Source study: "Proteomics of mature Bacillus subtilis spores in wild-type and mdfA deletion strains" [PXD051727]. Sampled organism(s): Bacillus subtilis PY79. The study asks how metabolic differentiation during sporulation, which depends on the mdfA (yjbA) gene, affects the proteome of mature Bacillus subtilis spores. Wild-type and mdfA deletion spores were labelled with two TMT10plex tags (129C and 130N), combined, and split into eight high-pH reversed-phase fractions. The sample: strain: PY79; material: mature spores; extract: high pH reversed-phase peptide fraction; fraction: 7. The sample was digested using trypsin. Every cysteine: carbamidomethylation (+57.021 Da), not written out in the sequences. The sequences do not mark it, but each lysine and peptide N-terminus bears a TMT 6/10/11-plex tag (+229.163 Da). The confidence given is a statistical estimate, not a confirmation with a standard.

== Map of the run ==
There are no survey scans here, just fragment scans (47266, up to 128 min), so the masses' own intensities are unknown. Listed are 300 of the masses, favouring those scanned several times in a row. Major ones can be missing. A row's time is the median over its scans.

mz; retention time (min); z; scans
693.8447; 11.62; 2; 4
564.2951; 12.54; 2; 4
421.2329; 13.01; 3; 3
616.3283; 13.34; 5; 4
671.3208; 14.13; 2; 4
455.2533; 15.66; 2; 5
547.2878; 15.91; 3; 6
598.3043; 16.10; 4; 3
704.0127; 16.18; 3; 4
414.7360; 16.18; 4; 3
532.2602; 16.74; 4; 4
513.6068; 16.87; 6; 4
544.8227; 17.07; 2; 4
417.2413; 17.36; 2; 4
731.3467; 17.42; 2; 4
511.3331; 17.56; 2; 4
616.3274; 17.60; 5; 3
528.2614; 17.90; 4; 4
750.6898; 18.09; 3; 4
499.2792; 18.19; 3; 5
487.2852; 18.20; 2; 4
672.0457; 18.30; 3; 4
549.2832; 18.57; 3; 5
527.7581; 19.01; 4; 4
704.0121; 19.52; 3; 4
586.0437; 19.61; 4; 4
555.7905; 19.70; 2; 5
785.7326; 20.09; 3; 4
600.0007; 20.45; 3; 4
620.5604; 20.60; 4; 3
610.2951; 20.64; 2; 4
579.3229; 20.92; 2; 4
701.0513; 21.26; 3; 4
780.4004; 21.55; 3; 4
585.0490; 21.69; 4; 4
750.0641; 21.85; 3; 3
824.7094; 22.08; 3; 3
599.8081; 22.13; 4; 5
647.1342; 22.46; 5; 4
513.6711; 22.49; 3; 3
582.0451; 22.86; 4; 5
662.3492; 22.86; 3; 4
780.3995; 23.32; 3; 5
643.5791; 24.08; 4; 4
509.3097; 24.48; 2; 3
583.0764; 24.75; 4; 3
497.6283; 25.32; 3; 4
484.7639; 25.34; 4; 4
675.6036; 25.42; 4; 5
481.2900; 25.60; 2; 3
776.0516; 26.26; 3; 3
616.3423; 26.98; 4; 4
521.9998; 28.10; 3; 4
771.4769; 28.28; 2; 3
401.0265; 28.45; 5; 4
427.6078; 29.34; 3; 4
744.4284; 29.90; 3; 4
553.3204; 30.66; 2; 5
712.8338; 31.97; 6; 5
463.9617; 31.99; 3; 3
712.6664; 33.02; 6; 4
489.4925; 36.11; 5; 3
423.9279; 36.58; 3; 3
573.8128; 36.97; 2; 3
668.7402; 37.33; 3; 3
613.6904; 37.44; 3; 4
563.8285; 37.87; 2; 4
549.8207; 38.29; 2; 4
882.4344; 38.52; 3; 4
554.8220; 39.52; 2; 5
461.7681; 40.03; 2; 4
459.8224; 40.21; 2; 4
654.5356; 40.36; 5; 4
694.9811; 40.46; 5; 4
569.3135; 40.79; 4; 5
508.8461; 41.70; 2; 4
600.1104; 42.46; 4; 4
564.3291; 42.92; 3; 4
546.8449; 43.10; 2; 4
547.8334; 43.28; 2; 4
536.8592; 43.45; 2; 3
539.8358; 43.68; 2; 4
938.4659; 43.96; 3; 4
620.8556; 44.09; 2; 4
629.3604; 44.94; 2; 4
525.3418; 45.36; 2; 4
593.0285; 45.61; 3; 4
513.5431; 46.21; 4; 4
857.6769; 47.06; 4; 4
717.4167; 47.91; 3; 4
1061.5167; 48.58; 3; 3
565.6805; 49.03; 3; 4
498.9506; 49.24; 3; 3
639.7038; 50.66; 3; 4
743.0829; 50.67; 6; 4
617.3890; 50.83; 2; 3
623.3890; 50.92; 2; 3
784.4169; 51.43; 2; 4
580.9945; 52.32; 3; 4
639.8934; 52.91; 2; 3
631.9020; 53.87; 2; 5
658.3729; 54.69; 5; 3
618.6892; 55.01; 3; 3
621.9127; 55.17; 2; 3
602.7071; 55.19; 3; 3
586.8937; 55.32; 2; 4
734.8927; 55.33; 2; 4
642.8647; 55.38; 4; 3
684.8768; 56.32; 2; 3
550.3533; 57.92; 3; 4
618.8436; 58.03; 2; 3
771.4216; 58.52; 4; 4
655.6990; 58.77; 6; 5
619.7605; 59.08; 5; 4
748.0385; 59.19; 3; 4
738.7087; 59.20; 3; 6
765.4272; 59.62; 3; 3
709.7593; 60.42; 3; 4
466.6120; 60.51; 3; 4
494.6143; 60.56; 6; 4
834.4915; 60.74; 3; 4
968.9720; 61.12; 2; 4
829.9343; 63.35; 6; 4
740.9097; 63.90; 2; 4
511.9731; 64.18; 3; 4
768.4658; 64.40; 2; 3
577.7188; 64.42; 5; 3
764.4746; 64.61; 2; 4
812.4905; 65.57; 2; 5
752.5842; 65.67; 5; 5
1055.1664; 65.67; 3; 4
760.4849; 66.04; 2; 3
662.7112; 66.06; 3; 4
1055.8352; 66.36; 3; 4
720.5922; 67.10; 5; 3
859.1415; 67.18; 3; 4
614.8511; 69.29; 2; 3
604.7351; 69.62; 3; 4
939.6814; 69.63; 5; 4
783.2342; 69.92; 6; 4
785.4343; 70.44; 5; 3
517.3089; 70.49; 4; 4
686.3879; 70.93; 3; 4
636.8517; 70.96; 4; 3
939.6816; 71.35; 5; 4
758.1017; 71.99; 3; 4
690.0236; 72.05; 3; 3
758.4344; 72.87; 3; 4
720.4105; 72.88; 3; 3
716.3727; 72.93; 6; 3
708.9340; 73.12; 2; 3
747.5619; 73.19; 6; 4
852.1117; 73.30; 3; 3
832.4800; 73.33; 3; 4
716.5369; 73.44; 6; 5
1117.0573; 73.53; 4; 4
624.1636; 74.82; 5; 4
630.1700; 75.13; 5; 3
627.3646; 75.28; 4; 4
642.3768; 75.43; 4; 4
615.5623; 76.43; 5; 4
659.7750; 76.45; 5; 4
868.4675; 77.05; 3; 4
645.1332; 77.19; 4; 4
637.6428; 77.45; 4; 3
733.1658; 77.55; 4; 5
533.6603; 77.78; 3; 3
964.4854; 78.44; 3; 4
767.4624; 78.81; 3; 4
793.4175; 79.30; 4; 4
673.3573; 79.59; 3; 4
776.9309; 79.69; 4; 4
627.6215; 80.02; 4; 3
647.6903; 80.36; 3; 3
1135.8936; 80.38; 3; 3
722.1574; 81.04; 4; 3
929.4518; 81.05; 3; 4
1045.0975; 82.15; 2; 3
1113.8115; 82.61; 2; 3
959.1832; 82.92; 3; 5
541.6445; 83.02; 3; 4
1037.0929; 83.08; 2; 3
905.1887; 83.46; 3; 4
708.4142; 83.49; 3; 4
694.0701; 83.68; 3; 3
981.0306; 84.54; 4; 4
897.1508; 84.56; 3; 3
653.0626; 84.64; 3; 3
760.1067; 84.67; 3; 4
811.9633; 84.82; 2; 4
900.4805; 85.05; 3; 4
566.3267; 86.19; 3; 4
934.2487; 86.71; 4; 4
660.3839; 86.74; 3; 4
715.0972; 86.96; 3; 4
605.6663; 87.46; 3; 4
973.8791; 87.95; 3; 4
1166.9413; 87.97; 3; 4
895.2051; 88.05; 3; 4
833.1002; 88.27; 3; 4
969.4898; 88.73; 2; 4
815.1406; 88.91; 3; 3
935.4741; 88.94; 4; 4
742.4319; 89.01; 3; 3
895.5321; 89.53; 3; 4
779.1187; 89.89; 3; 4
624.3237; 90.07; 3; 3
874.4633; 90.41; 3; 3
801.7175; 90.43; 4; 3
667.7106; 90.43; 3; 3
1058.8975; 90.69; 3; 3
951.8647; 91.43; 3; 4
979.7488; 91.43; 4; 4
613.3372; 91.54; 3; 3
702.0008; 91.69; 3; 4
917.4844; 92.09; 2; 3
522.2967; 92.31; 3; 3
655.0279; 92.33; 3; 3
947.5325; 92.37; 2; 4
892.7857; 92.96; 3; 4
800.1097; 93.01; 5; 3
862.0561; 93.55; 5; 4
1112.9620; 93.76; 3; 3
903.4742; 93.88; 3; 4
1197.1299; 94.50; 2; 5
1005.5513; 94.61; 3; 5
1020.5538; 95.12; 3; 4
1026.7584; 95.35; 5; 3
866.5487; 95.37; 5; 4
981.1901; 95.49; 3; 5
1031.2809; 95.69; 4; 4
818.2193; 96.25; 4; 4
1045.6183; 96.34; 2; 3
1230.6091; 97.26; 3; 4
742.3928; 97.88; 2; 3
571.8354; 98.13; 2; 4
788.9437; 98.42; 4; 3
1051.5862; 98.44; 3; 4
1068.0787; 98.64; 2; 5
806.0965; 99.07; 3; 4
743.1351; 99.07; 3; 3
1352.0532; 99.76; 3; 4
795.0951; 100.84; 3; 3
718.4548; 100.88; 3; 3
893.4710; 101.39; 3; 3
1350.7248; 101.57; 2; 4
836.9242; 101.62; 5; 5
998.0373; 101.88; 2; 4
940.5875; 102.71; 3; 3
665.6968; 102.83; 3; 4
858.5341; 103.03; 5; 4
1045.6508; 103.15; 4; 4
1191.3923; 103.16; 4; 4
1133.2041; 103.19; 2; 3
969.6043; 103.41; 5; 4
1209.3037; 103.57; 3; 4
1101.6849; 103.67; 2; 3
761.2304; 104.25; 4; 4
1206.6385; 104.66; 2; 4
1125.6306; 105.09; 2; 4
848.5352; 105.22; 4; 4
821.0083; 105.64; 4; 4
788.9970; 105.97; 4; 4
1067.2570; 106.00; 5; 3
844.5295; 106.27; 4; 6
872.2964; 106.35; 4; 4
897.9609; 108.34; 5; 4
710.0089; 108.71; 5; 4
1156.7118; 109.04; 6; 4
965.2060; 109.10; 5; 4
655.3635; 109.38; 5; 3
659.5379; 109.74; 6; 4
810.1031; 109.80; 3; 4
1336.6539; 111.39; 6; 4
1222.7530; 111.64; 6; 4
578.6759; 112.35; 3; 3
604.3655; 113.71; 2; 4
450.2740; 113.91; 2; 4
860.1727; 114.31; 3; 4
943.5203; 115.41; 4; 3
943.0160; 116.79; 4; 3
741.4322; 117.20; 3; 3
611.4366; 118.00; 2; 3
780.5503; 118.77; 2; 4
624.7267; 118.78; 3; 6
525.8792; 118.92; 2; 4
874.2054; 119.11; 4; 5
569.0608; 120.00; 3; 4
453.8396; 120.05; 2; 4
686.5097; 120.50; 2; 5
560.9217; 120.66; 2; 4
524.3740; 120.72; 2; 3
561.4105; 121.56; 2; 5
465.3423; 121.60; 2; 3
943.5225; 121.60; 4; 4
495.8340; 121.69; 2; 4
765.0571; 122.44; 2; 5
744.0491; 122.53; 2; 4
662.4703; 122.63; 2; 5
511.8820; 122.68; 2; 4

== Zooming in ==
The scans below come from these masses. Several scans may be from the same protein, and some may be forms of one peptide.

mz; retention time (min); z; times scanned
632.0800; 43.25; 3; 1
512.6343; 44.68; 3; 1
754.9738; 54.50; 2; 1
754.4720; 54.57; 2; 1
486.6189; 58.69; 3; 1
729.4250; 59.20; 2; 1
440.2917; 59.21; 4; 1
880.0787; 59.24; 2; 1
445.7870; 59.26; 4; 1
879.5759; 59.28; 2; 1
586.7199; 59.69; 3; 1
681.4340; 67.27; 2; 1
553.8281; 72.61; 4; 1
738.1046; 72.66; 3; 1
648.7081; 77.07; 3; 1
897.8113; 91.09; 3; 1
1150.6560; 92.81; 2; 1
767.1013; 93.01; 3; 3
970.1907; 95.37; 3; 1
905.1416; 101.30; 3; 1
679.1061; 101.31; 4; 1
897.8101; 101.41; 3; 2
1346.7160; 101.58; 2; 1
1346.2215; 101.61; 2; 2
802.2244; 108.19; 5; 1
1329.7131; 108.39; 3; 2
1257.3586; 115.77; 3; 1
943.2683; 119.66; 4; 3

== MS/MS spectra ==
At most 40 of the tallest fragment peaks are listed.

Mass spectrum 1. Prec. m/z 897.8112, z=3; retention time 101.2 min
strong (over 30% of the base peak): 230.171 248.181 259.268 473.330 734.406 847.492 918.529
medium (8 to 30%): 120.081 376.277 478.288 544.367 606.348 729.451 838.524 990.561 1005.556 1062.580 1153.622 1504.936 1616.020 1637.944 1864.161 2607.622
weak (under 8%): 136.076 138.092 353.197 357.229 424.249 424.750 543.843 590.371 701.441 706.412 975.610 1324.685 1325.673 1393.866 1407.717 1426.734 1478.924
Call: TFQQLASGFDTIYGGFGQAPK
Assignment confidence: very strong
Protein: Uncharacterized protein YyaL (yyaL, P37512)
Annotated peaks: 120.081 imm. F | 136.076 imm. Y | 230.171 tag ion | 376.277 y1 | 473.330 y2 | 478.288 b2 | 544.367 y3 | 606.348 b3 | 706.412 a4 | 729.451 y5 | 734.406 b4 | 847.492 b5 | 918.529 b6 | 990.561 y8 | 1005.556 b7 | 1062.580 b8 | 1153.622 y9 | 1324.685 b10 | 1407.717 b11-H2O

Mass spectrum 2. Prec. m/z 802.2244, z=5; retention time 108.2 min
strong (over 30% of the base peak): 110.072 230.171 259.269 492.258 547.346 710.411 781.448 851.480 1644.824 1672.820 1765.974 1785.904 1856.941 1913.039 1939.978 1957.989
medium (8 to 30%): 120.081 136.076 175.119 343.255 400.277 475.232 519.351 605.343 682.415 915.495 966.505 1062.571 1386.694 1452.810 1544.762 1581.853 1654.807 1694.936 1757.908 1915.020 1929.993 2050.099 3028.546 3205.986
Call: LGFYAPTAGQEASQIATHFALEKEDFVLPGYR, carrying a sodium ion in place of a proton (+21.982 Da) at an undetermined site
Assignment confidence: strong
Protein: Pyruvate dehydrogenase E1 component subunit alpha (pdhA, P21881)
Annotated peaks: 110.072 imm. H | 120.081 imm. F | 136.076 imm. Y | 175.119 y1 | 230.171 tag ion | 343.255 b1 | 400.277 b2 | 475.232 y4-NH3 | 492.258 y4 | 519.351 a3 | 547.346 b3 | 605.343 y5 | 682.415 a4 | 710.411 b4 | 781.448 b5 | 851.480 y7 | 966.505 y8 | 1386.694 b11 | 1452.810 y10 | 1544.762 b13 | 1581.853 y11 | 1644.824 a14 | 1654.807 b14-H2O | 1672.820 b14 | 1694.936 y12 | 1757.908 a15 | 1765.974 y13 | 1785.904 b15 | 1856.941 b16 | 1913.039 y14 | 1929.993 a17 | 1939.978 b17-H2O | 1957.989 b17 | 2050.099 y15 | 3028.546 y25

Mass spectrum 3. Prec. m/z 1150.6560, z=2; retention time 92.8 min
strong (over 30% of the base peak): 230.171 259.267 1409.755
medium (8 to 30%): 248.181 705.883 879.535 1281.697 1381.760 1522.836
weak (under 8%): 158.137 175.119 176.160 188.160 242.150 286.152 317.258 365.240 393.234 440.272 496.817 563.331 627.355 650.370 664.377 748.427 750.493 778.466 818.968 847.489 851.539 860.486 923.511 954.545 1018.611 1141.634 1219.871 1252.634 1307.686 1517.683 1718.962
Call: YKEICEQIITFIQR with an M+1 precursor
Assignment confidence: very strong
Protein: Uncharacterized protein YyaL (yyaL, P37512)
Annotated peaks: 175.119 y1 | 230.171 tag ion | 286.152 y2-NH3 | 365.240 a1 | 393.234 b1 | 563.331 y4 | 664.377 y5 | 750.493 b2 | 851.539 a3 | 879.535 b3 | 1018.611 y8 | 1141.634 p-NH3 2+ | 1281.697 b6 | 1307.686 y10 | 1381.760 a7 | 1409.755 b7 | 1522.836 b8 | 1718.962 b10-H2O

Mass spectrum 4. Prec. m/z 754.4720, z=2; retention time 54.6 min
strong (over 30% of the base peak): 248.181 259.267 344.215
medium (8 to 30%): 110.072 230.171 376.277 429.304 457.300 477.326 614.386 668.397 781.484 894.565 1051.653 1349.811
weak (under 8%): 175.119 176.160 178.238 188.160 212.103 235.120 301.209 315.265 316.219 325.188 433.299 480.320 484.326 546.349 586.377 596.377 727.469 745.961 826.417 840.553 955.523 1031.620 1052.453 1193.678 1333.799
Call: NIPNLIHTK
Assignment confidence: very strong
Protein: Uncharacterized protein YyaL (yyaL, P37512)
Annotated peaks: 110.072 imm. H | 212.103 internal-PN | 230.171 tag ion | 316.219 a1 | 325.188 internal-IPN | 344.215 b1 | 376.277 y1 | 429.304 a2 | 457.300 b2 | 477.326 y2 | 596.377 y3-H2O | 614.386 y3 | 668.397 b4 | 727.469 y4 | 745.961 p-NH3 2+ | 781.484 b5 | 840.553 y5 | 894.565 b6 | 1031.620 b7 | 1051.653 y7

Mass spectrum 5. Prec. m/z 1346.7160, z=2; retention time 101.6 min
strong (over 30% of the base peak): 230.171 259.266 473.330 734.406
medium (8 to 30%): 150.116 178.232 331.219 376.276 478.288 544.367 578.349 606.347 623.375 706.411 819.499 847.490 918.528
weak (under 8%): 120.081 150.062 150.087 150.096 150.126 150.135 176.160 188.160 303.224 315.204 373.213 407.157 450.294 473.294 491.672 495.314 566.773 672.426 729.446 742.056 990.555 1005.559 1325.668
Call: TFQQLASGFDTIYGGFGQAPK with an M+1 precursor
Assignment confidence: very strong
Protein: Uncharacterized protein YyaL (yyaL, P37512)
Annotated peaks: 120.081 imm. F | 230.171 tag ion | 303.224 a1 | 331.219 b1 | 376.276 y1 | 407.157 internal-SGFD | 450.294 a2 | 473.330 y2 | 478.288 b2 | 544.367 y3 | 578.349 a3 | 606.347 b3 | 672.426 y4 | 706.411 a4 | 729.446 y5 | 734.406 b4 | 819.499 a5 | 847.490 b5 | 918.528 b6 | 990.555 y8 | 1005.559 b7

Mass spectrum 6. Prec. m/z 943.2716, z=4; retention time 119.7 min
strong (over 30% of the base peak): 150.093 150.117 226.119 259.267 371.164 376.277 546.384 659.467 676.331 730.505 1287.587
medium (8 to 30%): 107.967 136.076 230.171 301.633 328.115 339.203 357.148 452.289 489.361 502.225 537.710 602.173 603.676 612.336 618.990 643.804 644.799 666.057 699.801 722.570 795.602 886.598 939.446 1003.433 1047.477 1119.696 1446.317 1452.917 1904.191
Call: GNQM(+15.99)PDDVNALSPQIIIGAQYIQTAGVALGLK
Assignment confidence: weak
Alternatives: GNQM(+15.99)PDDVNALSPQIIIGAQYIQTAGVALGIK, weak
These differ only by I and L, which have the same mass.
Protein: Pyruvate dehydrogenase E1 component subunit alpha (pdhA, P21881)
Annotated peaks for the leading candidate: 136.076 imm. Y | 226.119 internal-PQ | 230.171 tag ion | 328.115 internal-PDD | 339.203 internal-PQI | 376.277 y1 | 452.289 internal-PQII | 489.361 y2 | 546.384 y3 | 612.336 b4-CH4SO | 659.467 y4 | 676.331 b4 | 730.505 y5 | 886.598 y7 | 939.446 b7-CH4SO | 1003.433 b7 | 1287.587 b10

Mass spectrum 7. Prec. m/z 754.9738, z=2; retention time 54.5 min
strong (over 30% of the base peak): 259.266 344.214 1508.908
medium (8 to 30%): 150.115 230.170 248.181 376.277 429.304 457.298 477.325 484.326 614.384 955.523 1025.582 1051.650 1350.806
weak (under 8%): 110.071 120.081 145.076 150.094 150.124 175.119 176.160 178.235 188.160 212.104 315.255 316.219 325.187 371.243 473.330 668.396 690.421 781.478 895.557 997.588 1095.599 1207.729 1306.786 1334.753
Call: NIPNLIHTK with an M+1 precursor
Assignment confidence: very strong
Protein: Uncharacterized protein YyaL (yyaL, P37512)
Annotated peaks: 110.071 imm. H | 230.170 tag ion | 316.219 a1 | 325.187 internal-IPN | 344.214 b1 | 376.277 y1 | 429.304 a2 | 457.298 b2 | 477.325 y2 | 614.384 y3 | 668.396 b4 | 781.478 b5 | 1051.650 y7

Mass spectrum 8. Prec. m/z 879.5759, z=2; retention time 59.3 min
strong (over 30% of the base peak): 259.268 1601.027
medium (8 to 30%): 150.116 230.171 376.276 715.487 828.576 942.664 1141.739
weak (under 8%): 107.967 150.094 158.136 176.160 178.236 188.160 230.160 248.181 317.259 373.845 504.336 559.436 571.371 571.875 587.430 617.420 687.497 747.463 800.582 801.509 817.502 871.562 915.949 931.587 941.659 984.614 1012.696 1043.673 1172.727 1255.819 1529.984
Call: KQIIAELQK
Assignment confidence: very strong
Protein: Uncharacterized protein YyaL (yyaL, P37512)
Annotated peaks: 230.171 tag ion | 376.276 y1 | 504.336 y2 | 559.436 a1 | 571.371 b6 2+ | 587.430 b1 | 617.420 y3 | 687.497 a2 | 715.487 b2 | 800.582 a3 | 817.502 y5 | 828.576 b3 | 941.659 b4 | 1012.696 b5 | 1043.673 y7 | 1141.739 b6

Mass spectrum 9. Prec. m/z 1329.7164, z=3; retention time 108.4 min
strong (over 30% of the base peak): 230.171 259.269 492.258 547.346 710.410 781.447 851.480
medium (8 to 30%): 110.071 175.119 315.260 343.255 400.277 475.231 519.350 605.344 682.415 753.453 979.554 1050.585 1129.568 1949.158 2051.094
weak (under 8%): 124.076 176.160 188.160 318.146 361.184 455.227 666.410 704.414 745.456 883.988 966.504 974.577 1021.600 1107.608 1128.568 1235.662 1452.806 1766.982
Call: LGFYAPTAGQEASQIATHFALEKEDFVLPGYR with an M+2 precursor
Assignment confidence: strong
Protein: Pyruvate dehydrogenase E1 component subunit alpha (pdhA, P21881)
Annotated peaks: 110.071 imm. H | 175.119 y1 | 230.171 tag ion | 315.260 a1 | 318.146 internal-PGY | 343.255 b1 | 400.277 b2 | 455.227 internal-PTAGQ | 475.231 y4-NH3 | 492.258 y4 | 519.350 a3 | 547.346 b3 | 605.344 y5 | 682.415 a4 | 704.414 y6 | 710.410 b4 | 753.453 a5 | 781.447 b5 | 851.480 y7 | 966.504 y8 | 979.554 b7 | 1050.585 b8 | 1107.608 b9 | 1235.662 b10 | 1452.806 y10

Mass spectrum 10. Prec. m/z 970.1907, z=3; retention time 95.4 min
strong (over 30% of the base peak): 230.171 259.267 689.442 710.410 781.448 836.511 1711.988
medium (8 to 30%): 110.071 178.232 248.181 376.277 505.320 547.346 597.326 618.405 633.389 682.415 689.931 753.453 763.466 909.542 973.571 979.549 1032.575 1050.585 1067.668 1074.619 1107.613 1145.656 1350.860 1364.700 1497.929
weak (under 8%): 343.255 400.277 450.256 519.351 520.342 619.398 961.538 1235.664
Against scan 2, the neutral mass is about 1098.54 Da lighter. Shared peaks include that scan's b1, b2, b3, b4 and b5.
Call: LGFYAPTAGQEASQIATHFALEK
Assignment confidence: very strong
Protein: Pyruvate dehydrogenase E1 component subunit alpha (pdhA, P21881)
Annotated peaks: 110.071 imm. H | 230.171 tag ion | 343.255 b1 | 376.277 y1 | 400.277 b2 | 505.320 y2 | 519.351 a3 | 547.346 b3 | 618.405 y3 | 682.415 a4 | 689.442 y4 | 710.410 b4 | 753.453 a5 | 781.448 b5 | 836.511 y5 | 961.538 b7-H2O | 973.571 y6 | 979.549 b7 | 1032.575 b8-H2O | 1050.585 b8 | 1074.619 y7 | 1107.613 b9 | 1145.656 y8 | 1235.664 b10 | 1364.700 b11

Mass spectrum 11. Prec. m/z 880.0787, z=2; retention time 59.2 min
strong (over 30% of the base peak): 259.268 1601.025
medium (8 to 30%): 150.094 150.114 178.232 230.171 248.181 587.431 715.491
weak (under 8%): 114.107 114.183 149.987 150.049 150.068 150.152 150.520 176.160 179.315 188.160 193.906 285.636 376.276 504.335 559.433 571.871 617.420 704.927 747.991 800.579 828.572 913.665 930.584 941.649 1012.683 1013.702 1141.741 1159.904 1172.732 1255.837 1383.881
Call: KQIIAELQK with an M+1 precursor
Assignment confidence: very strong
Protein: Uncharacterized protein YyaL (yyaL, P37512)
Annotated peaks: 230.171 tag ion | 376.276 y1 | 504.335 y2 | 559.433 a1 | 587.431 b1 | 617.420 y3 | 715.491 b2 | 800.579 a3 | 828.572 b3 | 913.665 a4 | 930.584 y6 | 941.649 b4 | 1012.683 b5 | 1141.741 b6

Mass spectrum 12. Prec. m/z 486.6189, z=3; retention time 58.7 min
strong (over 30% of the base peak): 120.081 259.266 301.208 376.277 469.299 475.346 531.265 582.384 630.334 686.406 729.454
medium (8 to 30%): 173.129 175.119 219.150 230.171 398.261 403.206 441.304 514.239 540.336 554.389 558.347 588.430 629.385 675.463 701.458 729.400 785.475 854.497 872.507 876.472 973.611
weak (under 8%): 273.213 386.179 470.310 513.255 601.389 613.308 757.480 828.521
Call: APAIFVVQNNR
Assignment confidence: very strong
Protein: Pyruvate dehydrogenase E1 component subunit alpha (pdhA, P21881)
Annotated peaks: 120.081 imm. F | 175.119 y1 | 230.171 tag ion | 273.213 a1 | 301.208 b1 | 386.179 y3-NH3 | 398.261 b2 | 403.206 y3 | 441.304 a3 | 469.299 b3 | 513.255 y4-H2O | 514.239 y4-NH3 | 531.265 y4 | 554.389 a4 | 582.384 b4 | 613.308 y5-NH3 | 630.334 y5 | 701.458 a5 | 729.400 y6 | 729.454 b5 | 828.521 b6 | 876.472 y7

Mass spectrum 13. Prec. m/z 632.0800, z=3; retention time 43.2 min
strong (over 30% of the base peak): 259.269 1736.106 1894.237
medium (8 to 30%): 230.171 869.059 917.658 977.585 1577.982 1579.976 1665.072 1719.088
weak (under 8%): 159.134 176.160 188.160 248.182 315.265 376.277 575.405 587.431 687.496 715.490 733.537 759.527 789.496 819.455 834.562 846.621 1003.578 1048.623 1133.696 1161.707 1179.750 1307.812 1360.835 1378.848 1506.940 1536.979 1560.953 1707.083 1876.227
Call: KQFDAIKK
Assignment confidence: very strong
Protein: Pyruvate dehydrogenase E1 component subunit alpha (pdhA, P21881)
Annotated peaks: 230.171 tag ion | 376.277 y1 | 587.431 b1 | 687.496 a2 | 715.490 b2 | 733.537 y2 | 834.562 a3 | 846.621 y3 | 917.658 y4 | 977.585 b4 | 1048.623 b5 | 1161.707 b6 | 1179.750 y6 | 1307.812 y7 | 1894.237 p

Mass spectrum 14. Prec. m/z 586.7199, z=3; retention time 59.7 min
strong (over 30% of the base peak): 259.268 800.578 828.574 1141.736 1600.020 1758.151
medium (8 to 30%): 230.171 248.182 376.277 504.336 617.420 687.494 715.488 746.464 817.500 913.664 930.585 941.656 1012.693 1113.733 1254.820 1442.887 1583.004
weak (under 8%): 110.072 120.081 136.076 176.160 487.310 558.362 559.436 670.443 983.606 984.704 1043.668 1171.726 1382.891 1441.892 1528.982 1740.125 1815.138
The same neutral mass as scan 8, at another charge and at about the same time. Shared peaks include scan 8's b4, b5, b6, y1, y2, y3, y5 and y7.
Call: KQIIAELQK
Assignment confidence: very strong
Protein: Uncharacterized protein YyaL (yyaL, P37512)
Annotated peaks: 230.171 tag ion | 376.277 y1 | 487.310 y2-NH3 | 504.336 y2 | 559.436 a1 | 617.420 y3 | 687.494 a2 | 715.488 b2 | 746.464 y4 | 800.578 a3 | 817.500 y5 | 828.574 b3 | 913.664 a4 | 930.585 y6 | 941.656 b4 | 984.704 a5 | 1012.693 b5 | 1043.668 y7 | 1141.736 b6 | 1171.726 y8 | 1254.820 b7 | 1382.891 b8 | 1758.151 p

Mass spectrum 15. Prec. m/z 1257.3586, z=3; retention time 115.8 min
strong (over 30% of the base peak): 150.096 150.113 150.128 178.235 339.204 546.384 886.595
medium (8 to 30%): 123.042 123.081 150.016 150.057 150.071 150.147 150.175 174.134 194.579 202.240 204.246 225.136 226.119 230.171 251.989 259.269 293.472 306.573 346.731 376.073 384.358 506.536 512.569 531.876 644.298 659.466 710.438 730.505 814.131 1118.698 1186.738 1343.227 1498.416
Call: GNQM(+15.99)PDDVNALSPQIIIGAQYIQTAGVALGLK
Assignment confidence: very weak
Alternatives: GNQM(+15.99)PDDVNALSPQIIIGAQYIQTAGVALGIK, very weak
These differ only by I and L, which have the same mass.
Protein: Pyruvate dehydrogenase E1 component subunit alpha (pdhA, P21881), if the peptide is right
Annotated peaks for the leading candidate: 230.171 tag ion | 546.384 y3 | 659.466 y4 | 730.505 y5 | 886.595 y7 | 1186.738 y10

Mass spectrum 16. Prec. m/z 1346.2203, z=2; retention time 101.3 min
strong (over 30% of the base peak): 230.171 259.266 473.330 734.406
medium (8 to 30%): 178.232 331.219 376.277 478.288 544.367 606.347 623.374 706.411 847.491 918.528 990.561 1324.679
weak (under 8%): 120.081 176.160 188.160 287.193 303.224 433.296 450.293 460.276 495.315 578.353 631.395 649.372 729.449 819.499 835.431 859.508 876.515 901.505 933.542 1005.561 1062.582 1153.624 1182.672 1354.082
The same neutral mass as scan 1, in a different charge state and at about the same time. The peaks in common include that scan's b8, b10, y1, y2, y3, y5, y8 and y9.
Call: TFQQLASGFDTIYGGFGQAPK
Assignment confidence: strong
Protein: Uncharacterized protein YyaL (yyaL, P37512)
Annotated peaks: 120.081 imm. F | 230.171 tag ion | 303.224 a1 | 331.219 b1 | 376.277 y1 | 450.293 a2 | 460.276 b2-H2O | 473.330 y2 | 478.288 b2 | 544.367 y3 | 578.353 a3 | 606.347 b3 | 706.411 a4 | 729.449 y5 | 734.406 b4 | 819.499 a5 | 835.431 y14-NH3 2+ | 847.491 b5 | 876.515 y6 | 901.505 b6-NH3 | 918.528 b6 | 933.542 y7 | 990.561 y8 | 1005.561 b7 | 1062.582 b8 | 1153.624 y9 | 1324.679 b10

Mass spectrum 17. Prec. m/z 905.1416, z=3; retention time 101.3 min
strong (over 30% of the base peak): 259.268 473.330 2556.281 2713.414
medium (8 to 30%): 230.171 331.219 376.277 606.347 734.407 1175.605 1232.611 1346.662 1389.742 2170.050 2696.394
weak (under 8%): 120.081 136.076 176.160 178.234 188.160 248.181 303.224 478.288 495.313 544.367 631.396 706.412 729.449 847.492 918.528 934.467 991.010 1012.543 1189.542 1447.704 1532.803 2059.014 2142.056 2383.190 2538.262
Compared with scan 16, this peptide measures about 21.98 Da heavier. Recurring here: scan 16's b3, b4, b5, b6, y1, y2, y3 and y5. Shifted by that mass: that scan's b10 to 1346.662.
Call: TFQQLASGFDTIYGGFGQAPK plus a sodium ion in place of a proton (+21.982 Da), site not determined
Assignment confidence: strong
Protein: Uncharacterized protein YyaL (yyaL, P37512)
Annotated peaks: 120.081 imm. F | 136.076 imm. Y | 230.171 tag ion | 303.224 a1 | 331.219 b1 | 376.277 y1 | 473.330 y2 | 478.288 b2 | 544.367 y3 | 606.347 b3 | 706.412 a4 | 729.449 y5 | 734.407 b4 | 847.492 b5 | 918.528 b6 | 1346.662 b10 | 1447.704 b11 | 2142.056 a18 | 2170.050 b18 | 2383.190 y20 | 2713.414 p

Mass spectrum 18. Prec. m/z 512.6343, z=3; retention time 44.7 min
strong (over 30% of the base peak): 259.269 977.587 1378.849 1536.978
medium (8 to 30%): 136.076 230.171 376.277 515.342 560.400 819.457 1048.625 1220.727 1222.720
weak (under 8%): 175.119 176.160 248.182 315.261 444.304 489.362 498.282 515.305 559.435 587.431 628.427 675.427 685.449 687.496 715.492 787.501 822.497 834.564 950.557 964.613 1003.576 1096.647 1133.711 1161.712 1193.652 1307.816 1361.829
Call: ITAIGTYAPSRR with an M+1 precursor
Assignment confidence: strong
Protein: Beta-ketoacyl-[acyl-carrier-protein] synthase III 2 (fabHB, O07600)
Annotated peaks: 136.076 imm. Y | 175.119 y1 | 230.171 tag ion | 315.261 a1 | 444.304 b2 | 498.282 y4-NH3 | 515.305 y4 | 515.342 b3 | 628.427 b4 | 685.449 b5

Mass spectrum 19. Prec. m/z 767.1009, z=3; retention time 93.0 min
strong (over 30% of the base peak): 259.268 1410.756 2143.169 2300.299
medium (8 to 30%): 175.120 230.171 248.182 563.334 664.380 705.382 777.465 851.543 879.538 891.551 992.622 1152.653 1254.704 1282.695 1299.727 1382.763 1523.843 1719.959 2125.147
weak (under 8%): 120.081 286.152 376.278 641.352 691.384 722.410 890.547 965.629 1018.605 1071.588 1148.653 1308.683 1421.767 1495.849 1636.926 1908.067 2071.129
Call: YKEICEQIITFIQR
Assignment confidence: very strong
Protein: Uncharacterized protein YyaL (yyaL, P37512)
Annotated peaks: 120.081 imm. F | 175.120 y1 | 230.171 tag ion | 286.152 y2-NH3 | 563.334 y4 | 641.352 b6 2+ | 664.380 y5 | 705.382 b7 2+ | 777.465 y6 | 851.543 a3 | 879.538 b3 | 890.547 y7 | 992.622 b4 | 1018.605 y8 | 1152.653 b5 | 1719.959 b10-NH3

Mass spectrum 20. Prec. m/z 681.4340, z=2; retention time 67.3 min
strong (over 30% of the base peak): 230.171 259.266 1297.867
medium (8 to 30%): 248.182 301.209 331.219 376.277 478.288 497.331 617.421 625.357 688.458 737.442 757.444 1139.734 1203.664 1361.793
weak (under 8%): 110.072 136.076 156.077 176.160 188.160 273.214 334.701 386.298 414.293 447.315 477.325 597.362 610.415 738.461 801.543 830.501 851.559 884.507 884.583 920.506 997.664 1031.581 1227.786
Call: ALM(+15.99)IAGLAK
Assignment confidence: strong
Protein: Uncharacterized protein YyaL (yyaL, P37512)
Annotated peaks: 230.171 tag ion | 273.214 a1 | 301.209 b1 | 376.277 y1 | 386.298 a2 | 414.293 b2 | 447.315 y2 | 497.331 b3-CH4SO | 610.415 b4-CH4SO | 617.421 y4 | 688.458 y5 | 801.543 y6 | 851.559 b7-CH4SO | 884.583 y7-CH4SO | 997.664 y8-CH4SO

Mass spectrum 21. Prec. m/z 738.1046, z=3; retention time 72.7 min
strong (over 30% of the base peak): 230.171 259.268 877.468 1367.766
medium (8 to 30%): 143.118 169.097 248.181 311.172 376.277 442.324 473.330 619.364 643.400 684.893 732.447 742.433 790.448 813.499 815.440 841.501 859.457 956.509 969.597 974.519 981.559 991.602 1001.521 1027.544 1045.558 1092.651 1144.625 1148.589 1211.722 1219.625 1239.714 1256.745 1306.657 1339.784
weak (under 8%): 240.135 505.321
Call: KQFETFQILNEK
Assignment confidence: very strong
Protein: Pyruvate dehydrogenase E1 component subunit alpha (pdhA, P21881)
Annotated peaks: 230.171 tag ion | 376.277 y1 | 505.321 y2 | 619.364 y3 | 732.447 y4 | 991.602 b4 | 1092.651 b5 | 1211.722 a6 | 1239.714 b6 | 1339.784 a7 | 1367.766 b7

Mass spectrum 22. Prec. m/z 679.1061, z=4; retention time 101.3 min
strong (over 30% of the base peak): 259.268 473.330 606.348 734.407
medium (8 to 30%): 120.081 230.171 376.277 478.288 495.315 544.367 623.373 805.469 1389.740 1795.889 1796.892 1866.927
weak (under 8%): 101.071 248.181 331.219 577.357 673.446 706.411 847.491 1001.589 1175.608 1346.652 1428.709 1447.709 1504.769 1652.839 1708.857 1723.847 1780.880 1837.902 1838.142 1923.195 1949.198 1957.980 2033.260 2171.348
The same neutral mass as scan 17, in a different charge state and at about the same time. Shared peaks include scan 17's b3, b4, b5, b10, b11, y1, y2 and y3.
Call: TFQQLASGFDTIYGGFGQAPK and a sodium ion in place of a proton (+21.982 Da), position not fixed by the fragments
Assignment confidence: strong
Protein: Uncharacterized protein YyaL (yyaL, P37512)
Annotated peaks: 101.071 imm. Q | 120.081 imm. F | 230.171 tag ion | 331.219 b1 | 376.277 y1 | 473.330 y2 | 478.288 b2 | 544.367 y3 | 606.348 b3 | 706.411 a4 | 734.407 b4 | 847.491 b5 | 1346.652 b10 | 1447.709 b11 | 1504.769 y12 | 1708.857 y14 | 1723.847 b13 | 1780.880 b14 | 1795.889 y15 | 1796.892 y15 isotope | 1837.902 b15 | 1866.927 y16

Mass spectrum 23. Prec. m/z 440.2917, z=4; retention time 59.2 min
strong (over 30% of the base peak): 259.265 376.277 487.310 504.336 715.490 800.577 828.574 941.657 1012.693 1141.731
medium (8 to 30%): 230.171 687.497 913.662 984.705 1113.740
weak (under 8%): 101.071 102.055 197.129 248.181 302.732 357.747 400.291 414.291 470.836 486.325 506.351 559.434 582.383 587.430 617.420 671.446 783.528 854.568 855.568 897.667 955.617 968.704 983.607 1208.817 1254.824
The same neutral mass as scan 14, in a different charge state and at about the same time. The peaks in common include that scan's b3, b4, b5, b6, b7, y1, y2 and y3.
Call: KQIIAELQK
Assignment confidence: very strong
Protein: Uncharacterized protein YyaL (yyaL, P37512)
Annotated peaks: 101.071 imm. Q | 102.055 imm. E | 230.171 tag ion | 376.277 y1 | 486.325 y2-H2O | 487.310 y2-NH3 | 504.336 y2 | 559.434 a1 | 587.430 b1 | 617.420 y3 | 687.497 a2 | 715.490 b2 | 800.577 a3 | 828.574 b3 | 913.662 a4 | 941.657 b4 | 984.705 a5 | 1012.693 b5 | 1113.740 a6 | 1141.731 b6 | 1254.824 b7

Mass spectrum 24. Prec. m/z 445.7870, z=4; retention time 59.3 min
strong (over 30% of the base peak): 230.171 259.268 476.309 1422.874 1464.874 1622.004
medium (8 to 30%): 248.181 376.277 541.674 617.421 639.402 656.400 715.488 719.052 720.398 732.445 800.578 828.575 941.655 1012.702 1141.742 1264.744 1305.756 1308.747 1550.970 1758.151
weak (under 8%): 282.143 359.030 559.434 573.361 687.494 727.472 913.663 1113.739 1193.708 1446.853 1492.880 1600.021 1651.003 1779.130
Against scan 14, the neutral mass is about 21.98 Da heavier. The peaks in common include scan 14's b2, b3, b4, b5, y1 and y3. Shifted by that mass: scan 14's y8 to 1193.708.
Call: KQIIAELQK with a sodium ion in place of a proton (+21.982 Da) (unlocalised)
Assignment confidence: strong
Protein: Uncharacterized protein YyaL (yyaL, P37512)
Annotated peaks: 230.171 tag ion | 376.277 y1 | 559.434 a1 | 573.361 b6-H2O 2+ | 617.421 y3 | 687.494 a2 | 715.488 b2 | 800.578 a3 | 828.575 b3 | 913.663 a4 | 941.655 b4 | 1012.702 b5 | 1193.708 y8

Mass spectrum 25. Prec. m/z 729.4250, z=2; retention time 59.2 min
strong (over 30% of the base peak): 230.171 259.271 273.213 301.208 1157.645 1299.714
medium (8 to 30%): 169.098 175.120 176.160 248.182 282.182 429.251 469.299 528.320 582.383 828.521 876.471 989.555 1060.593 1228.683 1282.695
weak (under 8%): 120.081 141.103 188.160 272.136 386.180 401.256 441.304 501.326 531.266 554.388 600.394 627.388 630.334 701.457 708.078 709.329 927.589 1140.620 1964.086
The same neutral mass as scan 12, in a different charge state. Shared peaks include scan 12's b1, b3, b4, b6, y1, y4, y5 and y7.
Call: APAIFVVQNNR
Assignment confidence: very strong
Protein: Pyruvate dehydrogenase E1 component subunit alpha (pdhA, P21881)
Annotated peaks: 120.081 imm. F | 141.103 internal-PA-CO | 169.098 internal-PA | 175.120 y1 | 230.171 tag ion | 272.136 y2-NH3 | 273.213 a1 | 282.182 internal-PAI | 301.208 b1 | 386.180 y3-NH3 | 429.251 internal-PAIF | 441.304 a3 | 469.299 b3 | 528.320 internal-PAIFV | 531.266 y4 | 554.388 a4 | 582.383 b4 | 627.388 internal-PAIFVV | 630.334 y5 | 828.521 b6 | 876.471 y7 | 927.589 b7 | 989.555 y8 | 1060.593 y9 | 1140.620 y10-NH3 | 1157.645 y10

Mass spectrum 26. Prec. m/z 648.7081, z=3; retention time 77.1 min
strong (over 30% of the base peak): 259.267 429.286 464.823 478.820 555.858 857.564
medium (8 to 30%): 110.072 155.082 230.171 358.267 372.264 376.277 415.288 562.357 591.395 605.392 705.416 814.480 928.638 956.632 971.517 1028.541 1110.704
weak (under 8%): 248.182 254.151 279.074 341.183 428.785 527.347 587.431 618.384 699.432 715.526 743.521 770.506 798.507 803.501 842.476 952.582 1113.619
Call: FLQSHEGILQWK
Assignment confidence: strong
Protein: Uncharacterized ABC transporter ATP-binding protein YhaQ (yhaQ, C0SPB4)
Annotated peaks: 110.072 imm. H | 230.171 tag ion | 358.267 y1-H2O | 376.277 y1 | 562.357 y2 | 618.384 b3 | 705.416 b4 | 803.501 y4 | 814.480 a5 | 842.476 b5 | 971.517 b6 | 1028.541 b7

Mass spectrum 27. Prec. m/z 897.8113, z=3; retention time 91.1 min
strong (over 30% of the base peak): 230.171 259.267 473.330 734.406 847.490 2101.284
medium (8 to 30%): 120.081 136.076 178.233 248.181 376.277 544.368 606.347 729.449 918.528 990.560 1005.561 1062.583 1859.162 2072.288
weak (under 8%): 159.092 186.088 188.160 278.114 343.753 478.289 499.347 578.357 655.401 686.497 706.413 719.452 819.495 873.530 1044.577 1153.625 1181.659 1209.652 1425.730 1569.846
Same precursor as scan 1, but 10 min earlier. Shared peaks include that scan's b7, b8, y1, y2, y3, y5, y8 and y9.
Call: TFQQLASGFDTIYGGFGQAPK
Assignment confidence: very strong
Protein: Uncharacterized protein YyaL (yyaL, P37512)
Annotated peaks: 120.081 imm. F | 136.076 imm. Y | 186.088 internal-GQ | 230.171 tag ion | 278.114 internal-YGG | 376.277 y1 | 473.330 y2 | 478.289 b2 | 544.368 y3 | 578.357 a3 | 606.347 b3 | 655.401 y4-NH3 | 706.413 a4 | 729.449 y5 | 734.406 b4 | 819.495 a5 | 847.490 b5 | 918.528 b6 | 990.560 y8 | 1005.561 b7 | 1044.577 b8-H2O | 1062.583 b8 | 1153.625 y9 | 1181.659 a9 | 1209.652 b9 | 1425.730 b11

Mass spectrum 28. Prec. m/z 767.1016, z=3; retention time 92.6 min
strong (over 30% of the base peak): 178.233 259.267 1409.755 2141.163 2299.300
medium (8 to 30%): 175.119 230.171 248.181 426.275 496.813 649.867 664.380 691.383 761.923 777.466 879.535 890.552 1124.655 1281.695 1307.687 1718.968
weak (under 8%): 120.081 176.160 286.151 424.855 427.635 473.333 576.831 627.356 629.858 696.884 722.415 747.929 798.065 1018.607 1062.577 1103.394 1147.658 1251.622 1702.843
The same precursor as scan 19 and at about the same time. Shared peaks include that scan's b3, y1, y5, y6, y7 and y8.
Call: YKEICEQIITFIQR
Assignment confidence: very strong
Protein: Uncharacterized protein YyaL (yyaL, P37512)
Annotated peaks: 120.081 imm. F | 175.119 y1 | 230.171 tag ion | 286.151 y2-NH3 | 496.813 b4 2+ | 576.831 b5 2+ | 664.380 y5 | 761.923 b8 2+ | 777.466 y6 | 879.535 b3 | 890.552 y7 | 1018.607 y8 | 1147.658 y9 | 1281.695 b6 | 1307.687 y10 | 1409.755 b7 | 1718.968 b10-H2O | 2299.300 p

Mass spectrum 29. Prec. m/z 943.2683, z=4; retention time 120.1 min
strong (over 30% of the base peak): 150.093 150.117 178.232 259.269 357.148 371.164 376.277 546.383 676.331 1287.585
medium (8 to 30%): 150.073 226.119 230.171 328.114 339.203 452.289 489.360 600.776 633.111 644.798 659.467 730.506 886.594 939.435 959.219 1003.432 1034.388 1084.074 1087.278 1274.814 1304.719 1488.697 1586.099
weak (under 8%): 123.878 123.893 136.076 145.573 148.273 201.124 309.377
Call: GNQM(+15.99)PDDVNALSPQIIIGAQYIQTAGVALGLK
Assignment confidence: weak
Alternatives: GNQM(+15.99)PDDVNALSPQIIIGAQYIQTAGVALGIK, weak
These differ only by I and L, which have the same mass.
Protein: Pyruvate dehydrogenase E1 component subunit alpha (pdhA, P21881)
Annotated peaks for the leading candidate: 136.076 imm. Y | 230.171 tag ion | 328.114 internal-PDD | 339.203 internal-PQI | 376.277 y1 | 452.289 internal-PQII | 489.360 y2 | 546.383 y3 | 659.467 y4 | 676.331 b4 | 730.506 y5 | 886.594 y7 | 939.435 b7-CH4SO | 1003.432 b7 | 1287.585 b10

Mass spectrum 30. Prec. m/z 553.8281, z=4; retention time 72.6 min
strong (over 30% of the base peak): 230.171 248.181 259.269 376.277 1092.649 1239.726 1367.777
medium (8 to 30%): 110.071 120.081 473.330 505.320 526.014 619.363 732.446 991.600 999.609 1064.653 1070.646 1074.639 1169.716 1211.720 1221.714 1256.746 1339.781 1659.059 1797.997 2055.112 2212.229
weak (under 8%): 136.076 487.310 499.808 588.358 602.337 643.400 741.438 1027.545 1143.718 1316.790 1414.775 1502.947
Same neutral mass as scan 21, in a different charge state and at about the same time. Shared peaks include that scan's b4, b5, b6, b7, y1, y2, y3 and y4.
Call: KQFETFQILNEK
Assignment confidence: very strong
Protein: Pyruvate dehydrogenase E1 component subunit alpha (pdhA, P21881)
Annotated peaks: 120.081 imm. F | 230.171 tag ion | 376.277 y1 | 487.310 y2-H2O | 505.320 y2 | 602.337 y3-NH3 | 619.363 y3 | 732.446 y4 | 991.600 b4 | 1064.653 a5 | 1074.639 b5-H2O | 1092.649 b5 | 1211.720 a6 | 1221.714 y8 | 1239.726 b6 | 1339.781 a7 | 1367.777 b7

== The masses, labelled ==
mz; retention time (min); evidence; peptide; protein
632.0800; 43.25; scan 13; KQFDAIKK; pdhA
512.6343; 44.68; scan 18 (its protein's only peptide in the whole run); ITAIGTYAPSRR with an M+1 precursor; fabHB (rests on one peptide)
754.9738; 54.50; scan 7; NIPNLIHTK with an M+1 precursor; yyaL
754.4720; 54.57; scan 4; NIPNLIHTK; yyaL
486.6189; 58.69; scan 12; APAIFVVQNNR; pdhA
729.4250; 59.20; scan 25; APAIFVVQNNR; pdhA
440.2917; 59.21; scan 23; KQIIAELQK; yyaL
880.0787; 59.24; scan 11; KQIIAELQK with an M+1 precursor; yyaL
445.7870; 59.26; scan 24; KQIIAELQK plus a sodium ion in place of a proton (+21.982 Da), site not determined; yyaL
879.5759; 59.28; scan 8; KQIIAELQK; yyaL
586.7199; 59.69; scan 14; KQIIAELQK; yyaL
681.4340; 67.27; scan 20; ALM(+15.99)IAGLAK; yyaL
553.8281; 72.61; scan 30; KQFETFQILNEK; pdhA
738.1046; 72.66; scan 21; KQFETFQILNEK; pdhA
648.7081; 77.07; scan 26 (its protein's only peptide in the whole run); FLQSHEGILQWK; yhaQ (rests on one peptide)
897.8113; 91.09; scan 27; TFQQLASGFDTIYGGFGQAPK; yyaL
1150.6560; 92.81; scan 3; YKEICEQIITFIQR with an M+1 precursor; yyaL
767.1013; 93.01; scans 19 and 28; YKEICEQIITFIQR; yyaL
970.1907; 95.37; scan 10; LGFYAPTAGQEASQIATHFALEK; pdhA
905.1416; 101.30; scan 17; TFQQLASGFDTIYGGFGQAPK with a sodium ion in place of a proton (+21.982 Da) (unlocalised); yyaL
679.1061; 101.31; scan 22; TFQQLASGFDTIYGGFGQAPK with a sodium ion in place of a proton (+21.982 Da); the site is not settled; yyaL
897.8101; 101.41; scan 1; TFQQLASGFDTIYGGFGQAPK; yyaL
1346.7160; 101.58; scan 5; TFQQLASGFDTIYGGFGQAPK with an M+1 precursor; yyaL
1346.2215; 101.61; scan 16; TFQQLASGFDTIYGGFGQAPK; yyaL
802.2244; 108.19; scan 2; LGFYAPTAGQEASQIATHFALEKEDFVLPGYR plus a sodium ion in place of a proton (+21.982 Da), site not determined; pdhA
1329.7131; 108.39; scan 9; LGFYAPTAGQEASQIATHFALEKEDFVLPGYR with an M+2 precursor; pdhA
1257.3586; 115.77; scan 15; GNQM(+15.99)PDDVNALSPQIIIGAQYIQTAGVALGLK (only a guess); pdhA, if the peptide is right
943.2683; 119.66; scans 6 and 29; GNQM(+15.99)PDDVNALSPQIIIGAQYIQTAGVALGLK (I or L uncertain); pdhA

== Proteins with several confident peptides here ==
- Scans 1, 3, 4, 5, 7, 8, 11, 14, 16, 17, 19, 20, 22, 23, 24, 27 and 28: 5 peptides of Uncharacterized protein YyaL (yyaL, P37512). These scans cover residues 188-208, 294-307, 367-375, 423-431 and 618-626 of its 689 residues.
- Scans 2, 6, 9, 10, 12, 13, 21, 25, 29 and 30: 6 peptides of Pyruvate dehydrogenase E1 component subunit alpha (pdhA, P21881). These scans cover residues 14-32, 75-106, 131-162 and 196-206 of its 371 residues. Scan 15 may belong here too.